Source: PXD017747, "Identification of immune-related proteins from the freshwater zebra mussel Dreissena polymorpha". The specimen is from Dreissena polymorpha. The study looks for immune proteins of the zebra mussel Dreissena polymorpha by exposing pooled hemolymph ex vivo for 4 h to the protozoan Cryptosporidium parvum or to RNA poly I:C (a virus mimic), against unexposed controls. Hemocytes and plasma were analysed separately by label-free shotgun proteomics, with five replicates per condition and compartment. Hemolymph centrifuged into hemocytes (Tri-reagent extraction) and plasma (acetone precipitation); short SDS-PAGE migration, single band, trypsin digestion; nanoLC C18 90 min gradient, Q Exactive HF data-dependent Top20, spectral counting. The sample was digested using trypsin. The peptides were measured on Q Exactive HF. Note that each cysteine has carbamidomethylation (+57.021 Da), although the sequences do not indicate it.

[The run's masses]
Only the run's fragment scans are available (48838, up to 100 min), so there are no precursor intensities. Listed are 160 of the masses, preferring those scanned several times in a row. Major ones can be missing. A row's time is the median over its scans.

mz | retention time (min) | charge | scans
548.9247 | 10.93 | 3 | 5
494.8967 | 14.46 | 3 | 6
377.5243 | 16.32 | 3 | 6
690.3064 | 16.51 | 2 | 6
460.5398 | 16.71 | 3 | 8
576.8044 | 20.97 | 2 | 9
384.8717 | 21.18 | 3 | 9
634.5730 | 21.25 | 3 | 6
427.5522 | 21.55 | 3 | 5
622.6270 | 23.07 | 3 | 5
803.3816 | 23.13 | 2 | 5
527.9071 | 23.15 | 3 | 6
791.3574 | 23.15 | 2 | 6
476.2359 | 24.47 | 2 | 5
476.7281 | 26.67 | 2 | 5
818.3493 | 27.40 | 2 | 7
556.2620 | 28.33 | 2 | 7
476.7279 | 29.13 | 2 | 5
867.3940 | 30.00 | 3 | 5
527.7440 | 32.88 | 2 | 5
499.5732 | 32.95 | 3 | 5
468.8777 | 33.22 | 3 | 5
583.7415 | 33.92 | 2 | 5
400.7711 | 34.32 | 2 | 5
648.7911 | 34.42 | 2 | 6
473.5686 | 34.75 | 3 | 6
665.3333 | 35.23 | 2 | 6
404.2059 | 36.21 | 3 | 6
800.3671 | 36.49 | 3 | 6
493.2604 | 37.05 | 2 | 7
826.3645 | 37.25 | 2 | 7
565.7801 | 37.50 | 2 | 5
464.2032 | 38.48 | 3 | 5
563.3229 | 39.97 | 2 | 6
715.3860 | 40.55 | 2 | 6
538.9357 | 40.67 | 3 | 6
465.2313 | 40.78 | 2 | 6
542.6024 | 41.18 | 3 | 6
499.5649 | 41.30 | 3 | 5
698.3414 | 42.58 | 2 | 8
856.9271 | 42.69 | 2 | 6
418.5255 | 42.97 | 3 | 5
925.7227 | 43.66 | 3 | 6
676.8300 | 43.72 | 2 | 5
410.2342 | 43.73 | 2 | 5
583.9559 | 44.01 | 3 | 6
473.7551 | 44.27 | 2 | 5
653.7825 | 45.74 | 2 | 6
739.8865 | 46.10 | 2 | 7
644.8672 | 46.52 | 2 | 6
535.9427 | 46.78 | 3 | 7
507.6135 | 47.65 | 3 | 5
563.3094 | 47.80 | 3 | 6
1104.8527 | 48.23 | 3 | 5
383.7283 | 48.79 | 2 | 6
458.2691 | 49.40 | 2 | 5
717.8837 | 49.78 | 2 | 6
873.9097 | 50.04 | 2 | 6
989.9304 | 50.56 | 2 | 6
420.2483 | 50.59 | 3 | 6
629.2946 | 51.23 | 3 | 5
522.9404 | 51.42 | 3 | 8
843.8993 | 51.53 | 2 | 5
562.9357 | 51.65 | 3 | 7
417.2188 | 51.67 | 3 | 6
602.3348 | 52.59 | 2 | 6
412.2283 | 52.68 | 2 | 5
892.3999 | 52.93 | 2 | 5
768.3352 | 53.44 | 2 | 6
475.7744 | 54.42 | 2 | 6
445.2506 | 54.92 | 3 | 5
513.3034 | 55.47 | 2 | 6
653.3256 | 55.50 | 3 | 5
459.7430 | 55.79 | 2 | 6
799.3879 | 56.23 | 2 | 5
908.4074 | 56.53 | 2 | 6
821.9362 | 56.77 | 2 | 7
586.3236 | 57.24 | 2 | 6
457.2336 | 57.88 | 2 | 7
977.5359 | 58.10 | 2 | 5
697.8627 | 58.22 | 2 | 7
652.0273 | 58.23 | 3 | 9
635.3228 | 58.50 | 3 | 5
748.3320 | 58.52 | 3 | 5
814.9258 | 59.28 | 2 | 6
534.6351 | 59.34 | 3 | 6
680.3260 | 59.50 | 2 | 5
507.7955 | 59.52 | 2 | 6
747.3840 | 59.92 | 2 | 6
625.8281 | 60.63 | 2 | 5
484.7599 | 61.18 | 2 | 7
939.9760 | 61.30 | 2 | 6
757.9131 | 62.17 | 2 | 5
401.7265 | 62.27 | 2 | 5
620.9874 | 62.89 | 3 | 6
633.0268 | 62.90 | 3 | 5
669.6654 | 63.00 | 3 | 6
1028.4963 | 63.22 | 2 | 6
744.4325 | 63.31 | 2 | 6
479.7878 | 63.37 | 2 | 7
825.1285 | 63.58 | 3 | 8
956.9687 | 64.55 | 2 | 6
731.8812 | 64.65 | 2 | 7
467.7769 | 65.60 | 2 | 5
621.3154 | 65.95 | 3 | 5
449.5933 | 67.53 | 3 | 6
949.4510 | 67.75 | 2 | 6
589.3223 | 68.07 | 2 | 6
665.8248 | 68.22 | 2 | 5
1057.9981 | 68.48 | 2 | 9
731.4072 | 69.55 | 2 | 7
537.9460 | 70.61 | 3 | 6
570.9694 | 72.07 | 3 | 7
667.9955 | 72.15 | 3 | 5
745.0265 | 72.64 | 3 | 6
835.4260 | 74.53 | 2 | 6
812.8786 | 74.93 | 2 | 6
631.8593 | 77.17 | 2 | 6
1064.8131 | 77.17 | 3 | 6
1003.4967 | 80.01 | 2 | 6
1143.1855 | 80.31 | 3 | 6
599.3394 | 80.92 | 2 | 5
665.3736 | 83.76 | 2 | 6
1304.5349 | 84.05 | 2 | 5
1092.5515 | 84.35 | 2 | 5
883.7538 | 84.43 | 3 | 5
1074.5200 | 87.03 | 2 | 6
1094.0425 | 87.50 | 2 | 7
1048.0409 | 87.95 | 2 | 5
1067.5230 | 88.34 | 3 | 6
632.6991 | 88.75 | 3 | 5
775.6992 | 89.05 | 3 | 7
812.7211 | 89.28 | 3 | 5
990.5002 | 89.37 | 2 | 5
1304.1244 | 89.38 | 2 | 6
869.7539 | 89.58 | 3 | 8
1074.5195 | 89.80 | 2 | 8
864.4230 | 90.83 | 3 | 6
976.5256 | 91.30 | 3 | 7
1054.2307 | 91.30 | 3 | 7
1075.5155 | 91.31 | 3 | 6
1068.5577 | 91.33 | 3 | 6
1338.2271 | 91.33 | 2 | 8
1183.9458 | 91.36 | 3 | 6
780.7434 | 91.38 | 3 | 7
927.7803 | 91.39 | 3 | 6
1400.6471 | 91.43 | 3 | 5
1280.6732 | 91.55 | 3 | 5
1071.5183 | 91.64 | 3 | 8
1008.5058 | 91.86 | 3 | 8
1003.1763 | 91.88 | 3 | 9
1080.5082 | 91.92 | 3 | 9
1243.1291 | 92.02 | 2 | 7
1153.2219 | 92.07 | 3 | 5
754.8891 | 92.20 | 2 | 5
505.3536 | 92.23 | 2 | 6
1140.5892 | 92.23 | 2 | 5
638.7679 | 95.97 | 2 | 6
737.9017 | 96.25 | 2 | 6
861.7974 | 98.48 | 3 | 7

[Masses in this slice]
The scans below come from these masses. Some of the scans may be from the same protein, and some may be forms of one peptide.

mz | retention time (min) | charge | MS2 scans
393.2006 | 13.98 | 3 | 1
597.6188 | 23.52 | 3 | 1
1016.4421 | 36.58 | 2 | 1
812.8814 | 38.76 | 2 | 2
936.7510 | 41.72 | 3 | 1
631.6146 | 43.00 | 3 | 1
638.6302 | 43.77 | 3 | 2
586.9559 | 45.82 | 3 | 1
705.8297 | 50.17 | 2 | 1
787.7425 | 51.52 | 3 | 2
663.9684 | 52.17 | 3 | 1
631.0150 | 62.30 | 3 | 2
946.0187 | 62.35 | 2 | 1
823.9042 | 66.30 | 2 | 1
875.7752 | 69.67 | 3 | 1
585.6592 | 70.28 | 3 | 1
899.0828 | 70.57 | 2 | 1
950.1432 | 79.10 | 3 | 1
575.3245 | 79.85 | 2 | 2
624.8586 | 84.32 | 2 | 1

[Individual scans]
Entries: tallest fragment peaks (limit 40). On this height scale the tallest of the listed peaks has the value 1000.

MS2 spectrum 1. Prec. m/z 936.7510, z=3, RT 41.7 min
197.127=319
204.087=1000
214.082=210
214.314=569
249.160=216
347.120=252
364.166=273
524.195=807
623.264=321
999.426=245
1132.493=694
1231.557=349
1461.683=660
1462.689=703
Possible identities:
- SSGDPVTQCEFHPKEENQIVCCGK via the M+2 peak: fairly confident
Source protein: Echinoderm microtubule-associated protein-like 2 (DPMN_101980, A0A9D4LKE9)
Ion assignments: y3+ 364.166, y4+ 524.195, y5+ 623.264, y12+ 1461.683, y18++ 1132.493, b4+ 347.120, b3-H2O+ 214.082, internal PV 197.127, y12+ 13C 1462.689

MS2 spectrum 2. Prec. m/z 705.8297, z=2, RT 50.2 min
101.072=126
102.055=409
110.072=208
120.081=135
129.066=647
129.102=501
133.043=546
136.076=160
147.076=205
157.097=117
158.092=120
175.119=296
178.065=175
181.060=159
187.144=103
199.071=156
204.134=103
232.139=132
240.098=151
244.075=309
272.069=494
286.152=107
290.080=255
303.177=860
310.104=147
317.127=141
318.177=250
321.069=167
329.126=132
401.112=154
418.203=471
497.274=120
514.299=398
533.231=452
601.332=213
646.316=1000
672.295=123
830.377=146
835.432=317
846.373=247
Possible identities:
- GVCCVSFSPVNGK: confident
Source protein: Echinoderm microtubule-associated protein-like 2 (DPMN_101980, A0A9D4LKE9)
Ion assignments: y2+ 204.134, y3+ 318.177, y5+ 514.299, y6+ 601.332, y8+ 835.432, b2+ 157.097, b3+ 317.127, y5-NH3+ 497.274, a2+ 129.102, F immonium 120.081, C(cam) immonium 133.043

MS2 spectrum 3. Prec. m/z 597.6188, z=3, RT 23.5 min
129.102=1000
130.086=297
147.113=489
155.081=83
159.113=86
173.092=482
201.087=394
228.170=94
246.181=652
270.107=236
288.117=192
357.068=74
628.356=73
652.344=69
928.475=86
Possible identities:
- AESVKINDAM[+15.9949]HAM[+15.9949]DVK: fairly confident
Source protein: C1q domain-containing protein (DPMN_192709, A0A9D4BFD0)
Ion assignments: y1+ 147.113, y2+ 246.181, b2+ 201.087, b3+ 288.117, b9+ 928.475, y1-H2O+ 129.102, y1-NH3+ 130.086, y2-H2O+ 228.170, y6-CH4SO+ 652.344, b3-H2O+ 270.107, a2+ 173.092

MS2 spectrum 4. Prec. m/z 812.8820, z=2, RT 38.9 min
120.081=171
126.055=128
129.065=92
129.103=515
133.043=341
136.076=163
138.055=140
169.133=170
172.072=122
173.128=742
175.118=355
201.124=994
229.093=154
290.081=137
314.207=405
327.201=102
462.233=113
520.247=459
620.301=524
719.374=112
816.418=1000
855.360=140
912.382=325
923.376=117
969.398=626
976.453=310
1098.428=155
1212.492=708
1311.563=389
Possible identities:
- TVLVNEGGGYDSNSGR: confident
Source protein: C1q domain-containing protein (DPMN_192709, A0A9D4BFD0)
Ion assignments: y1+ 175.118, y5+ 520.247, y8+ 855.360, y9+ 912.382, y10+ 969.398, y11+ 1098.428, y12+ 1212.492, y13+ 1311.563, b2+ 201.124, b3+ 314.207, a2+ 173.128, internal GGG 172.072, internal LVN 327.201, Y immonium 136.076

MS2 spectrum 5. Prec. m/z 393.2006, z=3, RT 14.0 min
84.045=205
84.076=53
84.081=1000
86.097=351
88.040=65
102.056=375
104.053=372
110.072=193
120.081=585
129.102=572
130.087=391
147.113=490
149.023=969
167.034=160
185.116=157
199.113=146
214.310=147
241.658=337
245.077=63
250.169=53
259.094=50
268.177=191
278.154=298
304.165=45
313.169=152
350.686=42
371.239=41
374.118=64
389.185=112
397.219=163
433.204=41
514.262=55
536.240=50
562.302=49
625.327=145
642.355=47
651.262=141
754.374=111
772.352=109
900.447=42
Possible identities:
- KREIDEEMK: confident
Source protein: C1q domain-containing protein (DPMN_192709, A0A9D4BFD0)
Ion assignments: y1+ 147.113, y2+ 278.154, y4+ 536.240, y5+ 651.262, b5+ 642.355, b7+ 900.447, y1-H2O+ 129.102, y1-NH3+ 130.087, y3-H2O+ 389.185, b2-NH3+ 268.177, b3-NH3+ 397.219, b3-NH3++ 199.113, b5-NH3+ 625.327, b5-NH3++ 313.169, b6-NH3+ 754.374, internal DEE 374.118, internal REID 514.262, E-H2O immonium 84.045, K-NH3 immonium 84.081, L/I immonium 86.097, D immonium 88.040, E immonium 102.056, M immonium 104.053

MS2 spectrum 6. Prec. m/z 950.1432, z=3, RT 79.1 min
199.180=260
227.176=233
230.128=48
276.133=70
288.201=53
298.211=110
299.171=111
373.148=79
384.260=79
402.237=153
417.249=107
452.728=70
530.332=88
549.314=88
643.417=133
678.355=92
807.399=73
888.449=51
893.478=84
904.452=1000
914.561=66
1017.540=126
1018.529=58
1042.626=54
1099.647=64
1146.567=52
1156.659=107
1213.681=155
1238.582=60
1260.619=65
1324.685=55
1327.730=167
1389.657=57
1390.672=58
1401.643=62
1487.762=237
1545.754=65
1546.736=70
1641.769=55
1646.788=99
Possible identities:
- IIAWDAEFQKTGVENEIPEEFGAVR: confident
Source protein: Echinoderm microtubule-associated protein-like 2 (DPMN_101980, A0A9D4LKE9)
Ion assignments: y5+ 549.314, y6+ 678.355, y7+ 807.399, y8+ 904.452, y8++ 452.728, y9+ 1017.540, y10+ 1146.567, y11+ 1260.619, y12+ 1389.657, y14+ 1545.754, y15+ 1646.788, b2+ 227.176, b3+ 298.211, a2+ 199.180, internal FQ 276.133, internal AWD 373.148, y12+ 13C 1390.672

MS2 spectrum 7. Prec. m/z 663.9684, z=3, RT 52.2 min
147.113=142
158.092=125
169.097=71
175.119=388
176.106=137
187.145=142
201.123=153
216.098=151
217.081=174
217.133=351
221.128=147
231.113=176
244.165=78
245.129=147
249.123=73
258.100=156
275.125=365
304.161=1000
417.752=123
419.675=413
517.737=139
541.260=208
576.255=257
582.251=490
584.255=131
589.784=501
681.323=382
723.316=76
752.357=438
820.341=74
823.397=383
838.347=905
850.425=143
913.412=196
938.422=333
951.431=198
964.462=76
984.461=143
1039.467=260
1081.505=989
Possible identities:
- HHTAEFDITDAAVYDER: confident
Source protein: Transglutaminase-like domain-containing protein (DPMN_169876, A0A9D4DXB5)
Ion assignments: y1+ 175.119, y2+ 304.161, y4+ 582.251, y5+ 681.323, y6+ 752.357, y7+ 823.397, y8+ 938.422, y9+ 1039.467, b2+ 275.125, b5+ 576.255, b6+ 723.316, b7+ 838.347, b7++ 419.675, b8+ 951.431, b10++ 584.255, y1-NH3+ 158.092, b7-H2O+ 820.341, b9-H2O++ 517.737, internal TD 217.081

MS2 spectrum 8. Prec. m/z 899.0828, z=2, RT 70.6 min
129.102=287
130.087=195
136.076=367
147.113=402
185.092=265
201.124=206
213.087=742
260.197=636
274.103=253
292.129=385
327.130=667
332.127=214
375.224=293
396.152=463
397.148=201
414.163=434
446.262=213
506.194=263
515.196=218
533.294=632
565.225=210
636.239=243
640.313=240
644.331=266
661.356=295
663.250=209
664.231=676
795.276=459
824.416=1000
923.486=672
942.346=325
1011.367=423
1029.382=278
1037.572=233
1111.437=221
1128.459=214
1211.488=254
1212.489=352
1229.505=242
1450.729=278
Possible identities: no peptide assigned
Some peaks fit a peptide that may have been co-isolated: QDGGGEHMFSVTPDNSLVYQSADLK, charge 3, m/z 899.08; its peaks: y1+ 147.113, y2+ 260.197, y3+ 375.224, y4+ 446.262, y5+ 533.294, y6+ 661.356, y7+ 824.416, y8+ 923.486

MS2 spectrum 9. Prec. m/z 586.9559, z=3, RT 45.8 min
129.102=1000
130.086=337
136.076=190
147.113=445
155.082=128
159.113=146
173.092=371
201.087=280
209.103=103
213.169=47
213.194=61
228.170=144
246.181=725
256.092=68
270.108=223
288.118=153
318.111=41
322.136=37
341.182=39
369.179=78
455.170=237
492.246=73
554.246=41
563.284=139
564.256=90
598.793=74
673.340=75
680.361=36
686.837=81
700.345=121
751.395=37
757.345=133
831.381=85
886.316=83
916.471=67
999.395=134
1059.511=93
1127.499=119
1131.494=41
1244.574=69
Compared with scan 3, the neutral mass is about 31.99 Da lighter. Shared peaks include that scan's b2+, b3+, y1+ and y2+.
Possible identities:
- AESVKINDAMHAMDVK: confident
Source protein: C1q domain-containing protein (DPMN_192709, A0A9D4BFD0)
Ion assignments: y1+ 147.113, y2+ 246.181, y4+ 492.246, y5+ 563.284, y6+ 700.345, y7+ 831.381, y10+ 1131.494, y11+ 1244.574, y12++ 686.837, b2+ 201.087, b3+ 288.118, b10+ 1059.511, b11++ 598.793, b14++ 757.345, y1-H2O+ 129.102, y1-NH3+ 130.086, y2-H2O+ 228.170, b3-H2O+ 270.108, b4-H2O+ 369.179, a2+ 173.092, internal HA 209.103, internal DAM 318.111, internal DAMH 455.170

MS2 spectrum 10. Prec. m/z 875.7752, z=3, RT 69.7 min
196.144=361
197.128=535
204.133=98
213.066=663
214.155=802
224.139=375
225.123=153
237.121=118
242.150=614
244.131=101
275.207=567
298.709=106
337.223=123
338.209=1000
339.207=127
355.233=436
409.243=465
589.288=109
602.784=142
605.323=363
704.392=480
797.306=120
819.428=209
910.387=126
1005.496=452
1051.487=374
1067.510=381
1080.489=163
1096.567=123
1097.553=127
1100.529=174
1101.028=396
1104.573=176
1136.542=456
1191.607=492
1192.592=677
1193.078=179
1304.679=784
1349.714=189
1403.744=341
Possible identities:
- QLLAVDESNDHVLSVWDVSQDKK: confident
Source protein: Echinoderm microtubule-associated protein-like 2 (DPMN_101980, A0A9D4LKE9)
Ion assignments: y2+ 275.207, y5+ 605.323, y6+ 704.392, y7+ 819.428, y8+ 1005.496, y9+ 1104.573, y10+ 1191.607, y11+ 1304.679, y12+ 1403.744, y19++ 1100.529, y21++ 1192.592, b2+ 242.150, b3+ 355.233, b2-H2O+ 224.139, b2-NH3+ 225.123, b3-H2O+ 337.223, b3-NH3+ 338.209, b4-NH3+ 409.243, b10-H2O+ 1067.510, b11-H2O++ 602.784, a2+ 214.155, internal DK 244.131, y19++ 13C 1101.028

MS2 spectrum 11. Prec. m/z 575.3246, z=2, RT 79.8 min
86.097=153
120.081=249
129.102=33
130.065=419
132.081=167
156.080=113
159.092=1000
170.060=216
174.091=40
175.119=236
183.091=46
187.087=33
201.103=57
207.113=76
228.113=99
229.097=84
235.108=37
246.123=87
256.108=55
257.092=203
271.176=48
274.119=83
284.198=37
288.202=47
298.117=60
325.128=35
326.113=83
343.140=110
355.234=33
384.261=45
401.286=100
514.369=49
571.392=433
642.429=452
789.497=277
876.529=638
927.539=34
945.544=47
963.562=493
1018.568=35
Possible identities:
- WSSFAGLLIR: confident
Source protein: C1q domain-containing protein (DPMN_192709, A0A9D4BFD0)
Ion assignments: y1+ 175.119, y2+ 288.202, y3+ 401.286, y4+ 514.369, y5+ 571.392, y6+ 642.429, y7+ 789.497, y8+ 876.529, y9+ 963.562, b2+ 274.119, y2-NH3+ 271.176, y3-NH3+ 384.261, y9-H2O+ 945.544, b2-H2O+ 256.108, b3-H2O+ 343.140, a2+ 246.123, internal SF-CO 207.113, internal SF 235.108, internal GLL 284.198, internal AGLL 355.234, L/I immonium 86.097, F immonium 120.081, W immonium 159.092

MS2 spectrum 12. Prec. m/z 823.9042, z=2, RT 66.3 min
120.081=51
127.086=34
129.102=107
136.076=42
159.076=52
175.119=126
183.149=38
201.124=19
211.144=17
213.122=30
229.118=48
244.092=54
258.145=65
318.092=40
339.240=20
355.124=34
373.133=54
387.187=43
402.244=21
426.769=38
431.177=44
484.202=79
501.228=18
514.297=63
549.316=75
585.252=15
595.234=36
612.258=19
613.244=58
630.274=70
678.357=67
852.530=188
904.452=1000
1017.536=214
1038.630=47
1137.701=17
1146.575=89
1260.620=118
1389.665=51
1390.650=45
Against scan 6, the neutral mass is about 1201.61 Da lighter. The peaks in common include that scan's y5+, y6+, y8+, y9+, y10+, y11+ and y12+.
Possible identities:
- TGVENEIPEEFGAVR: confident
Source protein: Echinoderm microtubule-associated protein-like 2 (DPMN_101980, A0A9D4LKE9)
Ion assignments: y1+ 175.119, y4+ 402.244, y5+ 549.316, y6+ 678.357, y8+ 904.452, y9+ 1017.536, y10+ 1146.575, y11+ 1260.620, y12+ 1389.665, b2+ 159.076, b3+ 258.145, b4+ 387.187, b5+ 501.228, b6+ 630.274, b5-NH3+ 484.202, b6-H2O+ 612.258, b6-NH3+ 613.244, internal IP-CO 183.149, internal VE-CO 201.124, internal IP 211.144, internal VE 229.118, internal EN 244.092, internal ENE-H2O 355.124, internal ENE 373.133, F immonium 120.081

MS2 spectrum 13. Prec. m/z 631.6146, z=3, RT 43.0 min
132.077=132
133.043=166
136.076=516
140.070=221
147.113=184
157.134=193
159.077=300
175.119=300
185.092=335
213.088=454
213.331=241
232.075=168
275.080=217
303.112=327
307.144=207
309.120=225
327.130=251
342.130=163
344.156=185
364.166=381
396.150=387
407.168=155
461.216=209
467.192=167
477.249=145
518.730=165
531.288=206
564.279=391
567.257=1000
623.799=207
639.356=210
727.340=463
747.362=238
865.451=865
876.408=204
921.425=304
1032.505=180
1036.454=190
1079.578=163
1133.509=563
Possible identities:
- ETNCAALPDGHYSIGCK: confident
Source protein: Chitin-binding type-2 domain-containing protein (DPMN_010176, A0A9D4MZG1)
Ion assignments: y1+ 147.113, y2+ 307.144, y3+ 364.166, y4+ 477.249, y5+ 564.279, y6+ 727.340, y8+ 921.425, y8++ 461.216, y9+ 1036.454, y9++ 518.730, y10+ 1133.509, y10++ 567.257, y11++ 623.799, b2-H2O+ 213.088, b3-H2O+ 327.130, internal CA 232.075, internal NC 275.080, internal CAA 303.112, internal PDGH 407.168, C(cam) immonium 133.043, Y immonium 136.076

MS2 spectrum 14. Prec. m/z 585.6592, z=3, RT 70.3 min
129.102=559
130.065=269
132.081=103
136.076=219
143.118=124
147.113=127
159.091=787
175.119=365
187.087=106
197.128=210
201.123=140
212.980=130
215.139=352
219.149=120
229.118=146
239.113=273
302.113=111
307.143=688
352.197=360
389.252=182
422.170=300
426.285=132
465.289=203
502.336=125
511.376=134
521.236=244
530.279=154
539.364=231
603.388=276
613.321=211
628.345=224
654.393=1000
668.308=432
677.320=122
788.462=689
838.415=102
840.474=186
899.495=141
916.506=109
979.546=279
Possible identities:
- ELDILKGPLVM[+15.9949]FHAR: tentative
Source protein: C1q domain-containing protein (DPMN_192709, A0A9D4BFD0), if the peptide is right
Ion assignments: y1+ 175.119, y4+ 530.279, y5+ 677.320, y5-CH4SO+ 613.321, y9-CH4SO+ 979.546, a2+ 215.139

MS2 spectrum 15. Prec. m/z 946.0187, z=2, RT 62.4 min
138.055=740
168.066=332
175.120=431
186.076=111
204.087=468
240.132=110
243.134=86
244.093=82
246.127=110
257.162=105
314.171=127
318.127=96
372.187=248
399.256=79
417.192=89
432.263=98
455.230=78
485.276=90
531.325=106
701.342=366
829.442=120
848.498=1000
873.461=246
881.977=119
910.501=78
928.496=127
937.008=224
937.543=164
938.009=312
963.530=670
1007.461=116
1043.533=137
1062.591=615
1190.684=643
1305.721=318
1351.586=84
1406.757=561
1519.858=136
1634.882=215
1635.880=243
Possible identities:
- KQDLTDKVDGFLVTGVR: confident
Source protein: C1q domain-containing protein (DPMN_192709, A0A9D4BFD0)
Ion assignments: y1+ 175.120, y4+ 432.263, y5+ 531.325, y8+ 848.498, y9+ 963.530, y10+ 1062.591, y11+ 1190.684, y12+ 1305.721, y13+ 1406.757, y14+ 1519.858, y15+ 1634.882, y16++ 881.977, b2+ 257.162, b3+ 372.187, b4+ 485.276, b6+ 701.342, b7+ 829.442, b8+ 928.496, b9+ 1043.533, y16-NH3++ 873.461, b2-NH3+ 240.132, b8-H2O+ 910.501, parent-H2O++ 937.008, internal QD 244.093, y15+ 13C 1635.880

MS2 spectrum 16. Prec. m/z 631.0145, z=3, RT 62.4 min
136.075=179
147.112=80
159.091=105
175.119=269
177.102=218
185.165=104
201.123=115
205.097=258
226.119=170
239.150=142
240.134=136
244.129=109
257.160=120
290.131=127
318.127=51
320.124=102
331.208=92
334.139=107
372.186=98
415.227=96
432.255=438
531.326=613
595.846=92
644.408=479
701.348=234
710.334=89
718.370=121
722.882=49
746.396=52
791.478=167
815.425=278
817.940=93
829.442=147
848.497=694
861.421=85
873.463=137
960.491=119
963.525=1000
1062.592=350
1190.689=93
Same neutral mass as scan 15, at another charge and at about the same time. Recurring here: scan 15's b7+, y1+, y4+, y5+, y8+, y9+, y10+ and y11+.
Possible identities:
- KQDLTDKVDGFLVTGVR: confident
Source protein: C1q domain-containing protein (DPMN_192709, A0A9D4BFD0)
Ion assignments: y1+ 175.119, y3+ 331.208, y4+ 432.255, y5+ 531.326, y6+ 644.408, y7+ 791.478, y8+ 848.497, y9+ 963.525, y10+ 1062.592, y11+ 1190.689, y11++ 595.846, y15++ 817.940, b2+ 257.160, b3+ 372.186, b6+ 701.348, b7+ 829.442, b7++ 415.227, y16-NH3++ 873.463, b2-H2O+ 239.150, b2-NH3+ 240.134, internal GF-CO 177.102, internal VT 201.123, internal GF 205.097, internal DK 244.129, internal DGF 320.124

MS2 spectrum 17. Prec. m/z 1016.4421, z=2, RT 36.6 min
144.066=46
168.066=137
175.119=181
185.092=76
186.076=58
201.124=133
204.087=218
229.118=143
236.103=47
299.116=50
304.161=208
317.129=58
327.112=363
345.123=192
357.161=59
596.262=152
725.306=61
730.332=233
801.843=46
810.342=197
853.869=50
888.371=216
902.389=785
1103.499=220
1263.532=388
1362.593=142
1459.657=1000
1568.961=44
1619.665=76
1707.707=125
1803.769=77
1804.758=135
Possible identities:
- VEPSCPVCSKYEYEER: confident
Source protein: C1q domain-containing protein (DPMN_192709, A0A9D4BFD0)
Ion assignments: y1+ 175.119, y2+ 304.161, y4+ 596.262, y5+ 725.306, y6+ 888.371, y8+ 1103.499, y9+ 1263.532, y10+ 1362.593, y11+ 1459.657, y11++ 730.332, y12+ 1619.665, y12++ 810.342, y13++ 853.869, y14+ 1803.769, y14++ 902.389, b2+ 229.118, y12-NH3++ 801.843, a2+ 201.124, internal PS 185.092, internal PSC-H2O 327.112, internal PSC 345.123, internal CPV 357.161, y14+ 13C 1804.758

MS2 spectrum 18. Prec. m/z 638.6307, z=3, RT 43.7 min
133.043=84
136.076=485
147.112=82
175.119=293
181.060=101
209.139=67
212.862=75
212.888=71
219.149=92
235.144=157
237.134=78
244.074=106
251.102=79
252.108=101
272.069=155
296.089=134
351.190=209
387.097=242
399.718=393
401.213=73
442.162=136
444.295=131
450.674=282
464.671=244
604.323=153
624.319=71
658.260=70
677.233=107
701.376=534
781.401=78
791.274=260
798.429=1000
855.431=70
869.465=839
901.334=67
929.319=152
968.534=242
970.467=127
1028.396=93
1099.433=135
Possible identities:
- QCDYQNHVAPPCGLVR: fairly confident
Source protein: Chitin-binding type-2 domain-containing protein (DPMN_010176, A0A9D4MZG1)
Ion assignments: y1+ 175.119, y4+ 444.295, y5+ 604.323, y6+ 701.376, y6++ 351.190, y7+ 798.429, y7++ 399.718, y8+ 869.465, y9+ 968.534, y7-NH3+ 781.401, b2-NH3+ 272.069, b3-NH3+ 387.097, b5-H2O+ 677.233, b6-H2O+ 791.274, b7-NH3+ 929.319, b7-H2O++ 464.671, b8-NH3+ 1028.396, b9-NH3+ 1099.433, internal HV-CO 209.139, internal HV 237.134, internal NH 252.108, internal PPCGLV 624.319, C(cam) immonium 133.043, Y immonium 136.076

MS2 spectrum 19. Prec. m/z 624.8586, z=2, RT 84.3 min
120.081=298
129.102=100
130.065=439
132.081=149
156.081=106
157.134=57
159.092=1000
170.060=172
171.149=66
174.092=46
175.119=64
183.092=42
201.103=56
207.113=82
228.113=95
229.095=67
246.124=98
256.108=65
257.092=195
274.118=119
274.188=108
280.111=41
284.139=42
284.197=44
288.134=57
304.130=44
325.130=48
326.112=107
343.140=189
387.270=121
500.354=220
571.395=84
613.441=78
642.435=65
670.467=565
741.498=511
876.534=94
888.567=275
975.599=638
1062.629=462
Compared with scan 11, the neutral mass is about 99.07 Da heavier. Shared peaks include that scan's b2+. Shifted by that mass: scan 11's y1+ to 274.188 (y2+ here), y2+ to 387.270 (y3+ here), y3+ to 500.354 (y4+ here), y4+ to 613.441 (y5+ here), y5+ to 670.467 (y6+ here).
Possible identities:
- WSSFAGLLIRV: confident
Source protein: C1q domain-containing protein (DPMN_192709, A0A9D4BFD0)
Ion assignments: y2+ 274.188, y3+ 387.270, y4+ 500.354, y5+ 613.441, y6+ 670.467, y7+ 741.498, y8+ 888.567, y9+ 975.599, y10+ 1062.629, b2+ 274.118, b2-H2O+ 256.108, b3-H2O+ 343.140, a2+ 246.124, internal GLL 284.197, F immonium 120.081, W immonium 159.092

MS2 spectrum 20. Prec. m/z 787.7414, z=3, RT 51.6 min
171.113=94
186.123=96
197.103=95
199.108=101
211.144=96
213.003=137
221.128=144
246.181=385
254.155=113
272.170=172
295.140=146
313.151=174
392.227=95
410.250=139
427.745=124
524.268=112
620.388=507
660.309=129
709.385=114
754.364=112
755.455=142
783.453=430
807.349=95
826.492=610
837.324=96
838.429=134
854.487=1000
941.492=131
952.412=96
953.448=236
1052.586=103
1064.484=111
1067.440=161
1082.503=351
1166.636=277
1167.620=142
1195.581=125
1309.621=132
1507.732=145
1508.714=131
Possible identities:
- GRPVPLYAPTNIEDEGKYDVK: confident
Source protein: Echinoderm microtubule-associated protein-like 2 (DPMN_101980, A0A9D4LKE9)
Ion assignments: y2+ 246.181, y4+ 524.268, y6+ 709.385, y7+ 838.429, y8+ 953.448, y9+ 1082.503, y10+ 1195.581, y11+ 1309.621, y13+ 1507.732, y13++ 754.364, b4+ 410.250, b5++ 254.155, b6+ 620.388, b7+ 783.453, b7++ 392.227, b8+ 854.487, b8++ 427.745, b10+ 1052.586, b11+ 1166.636, y9-H2O+ 1064.484, b2-NH3+ 197.103, a7+ 755.455, a8+ 826.492, internal PT-CO 171.113, internal GK 186.123, internal PT 199.108, internal PL 211.144, internal PTN-H2O 295.140, internal PTN 313.151

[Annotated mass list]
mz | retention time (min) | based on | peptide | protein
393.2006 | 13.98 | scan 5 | KREIDEEMK | C1q domain-containing protein (A0A9D4BFD0)
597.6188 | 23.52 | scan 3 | AESVKINDAM[+15.9949]HAM[+15.9949]DVK | C1q domain-containing protein (A0A9D4BFD0)
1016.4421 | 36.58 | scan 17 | VEPSCPVCSKYEYEER | C1q domain-containing protein (A0A9D4BFD0)
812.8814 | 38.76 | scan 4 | TVLVNEGGGYDSNSGR | C1q domain-containing protein (A0A9D4BFD0)
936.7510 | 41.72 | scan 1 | SSGDPVTQCEFHPKEENQIVCCGK via the M+2 peak | Echinoderm microtubule-associated protein-like 2 (A0A9D4LKE9)
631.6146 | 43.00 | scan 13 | ETNCAALPDGHYSIGCK | Chitin-binding type-2 domain-containing protein (A0A9D4MZG1)
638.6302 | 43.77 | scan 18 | QCDYQNHVAPPCGLVR | Chitin-binding type-2 domain-containing protein (A0A9D4MZG1)
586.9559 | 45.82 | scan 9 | AESVKINDAMHAMDVK | C1q domain-containing protein (A0A9D4BFD0)
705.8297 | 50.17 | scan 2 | GVCCVSFSPVNGK | Echinoderm microtubule-associated protein-like 2 (A0A9D4LKE9)
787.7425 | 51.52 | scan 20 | GRPVPLYAPTNIEDEGKYDVK | Echinoderm microtubule-associated protein-like 2 (A0A9D4LKE9)
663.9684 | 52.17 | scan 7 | HHTAEFDITDAAVYDER | Transglutaminase-like domain-containing protein (A0A9D4DXB5)
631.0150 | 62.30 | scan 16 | KQDLTDKVDGFLVTGVR | C1q domain-containing protein (A0A9D4BFD0)
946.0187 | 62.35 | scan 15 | KQDLTDKVDGFLVTGVR | C1q domain-containing protein (A0A9D4BFD0)
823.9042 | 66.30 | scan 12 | TGVENEIPEEFGAVR | Echinoderm microtubule-associated protein-like 2 (A0A9D4LKE9)
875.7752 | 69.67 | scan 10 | QLLAVDESNDHVLSVWDVSQDKK | Echinoderm microtubule-associated protein-like 2 (A0A9D4LKE9)
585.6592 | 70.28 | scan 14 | ELDILKGPLVM[+15.9949]FHAR (uncertain) | C1q domain-containing protein (A0A9D4BFD0), if the peptide is right
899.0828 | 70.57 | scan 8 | not assigned | -
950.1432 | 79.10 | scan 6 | IIAWDAEFQKTGVENEIPEEFGAVR | Echinoderm microtubule-associated protein-like 2 (A0A9D4LKE9)
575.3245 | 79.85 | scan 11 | WSSFAGLLIR | C1q domain-containing protein (A0A9D4BFD0)
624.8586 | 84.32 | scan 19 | WSSFAGLLIRV | C1q domain-containing protein (A0A9D4BFD0)

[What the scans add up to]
- Scans 1, 2, 6, 10, 12 and 20: 6 peptides of Echinoderm microtubule-associated protein-like 2 (DPMN_101980, A0A9D4LKE9). These scans cover residues 199-219, 333-368, 377-400 and 492-516 of its 825 residues.
- Scans 3, 4, 5, 9, 11, 15, 16, 17 and 19: 7 peptides of C1q domain-containing protein (DPMN_192709, A0A9D4BFD0). These scans cover residues 20-35, 70-94, 108-124, 179-194 and 275-285 of its 285 residues. Scan 14 may belong here too.
- Scans 13 and 18: 2 peptides of Chitin-binding type-2 domain-containing protein (DPMN_010176, A0A9D4MZG1). These scans cover residues 19-35 and 62-77 of its 139 residues.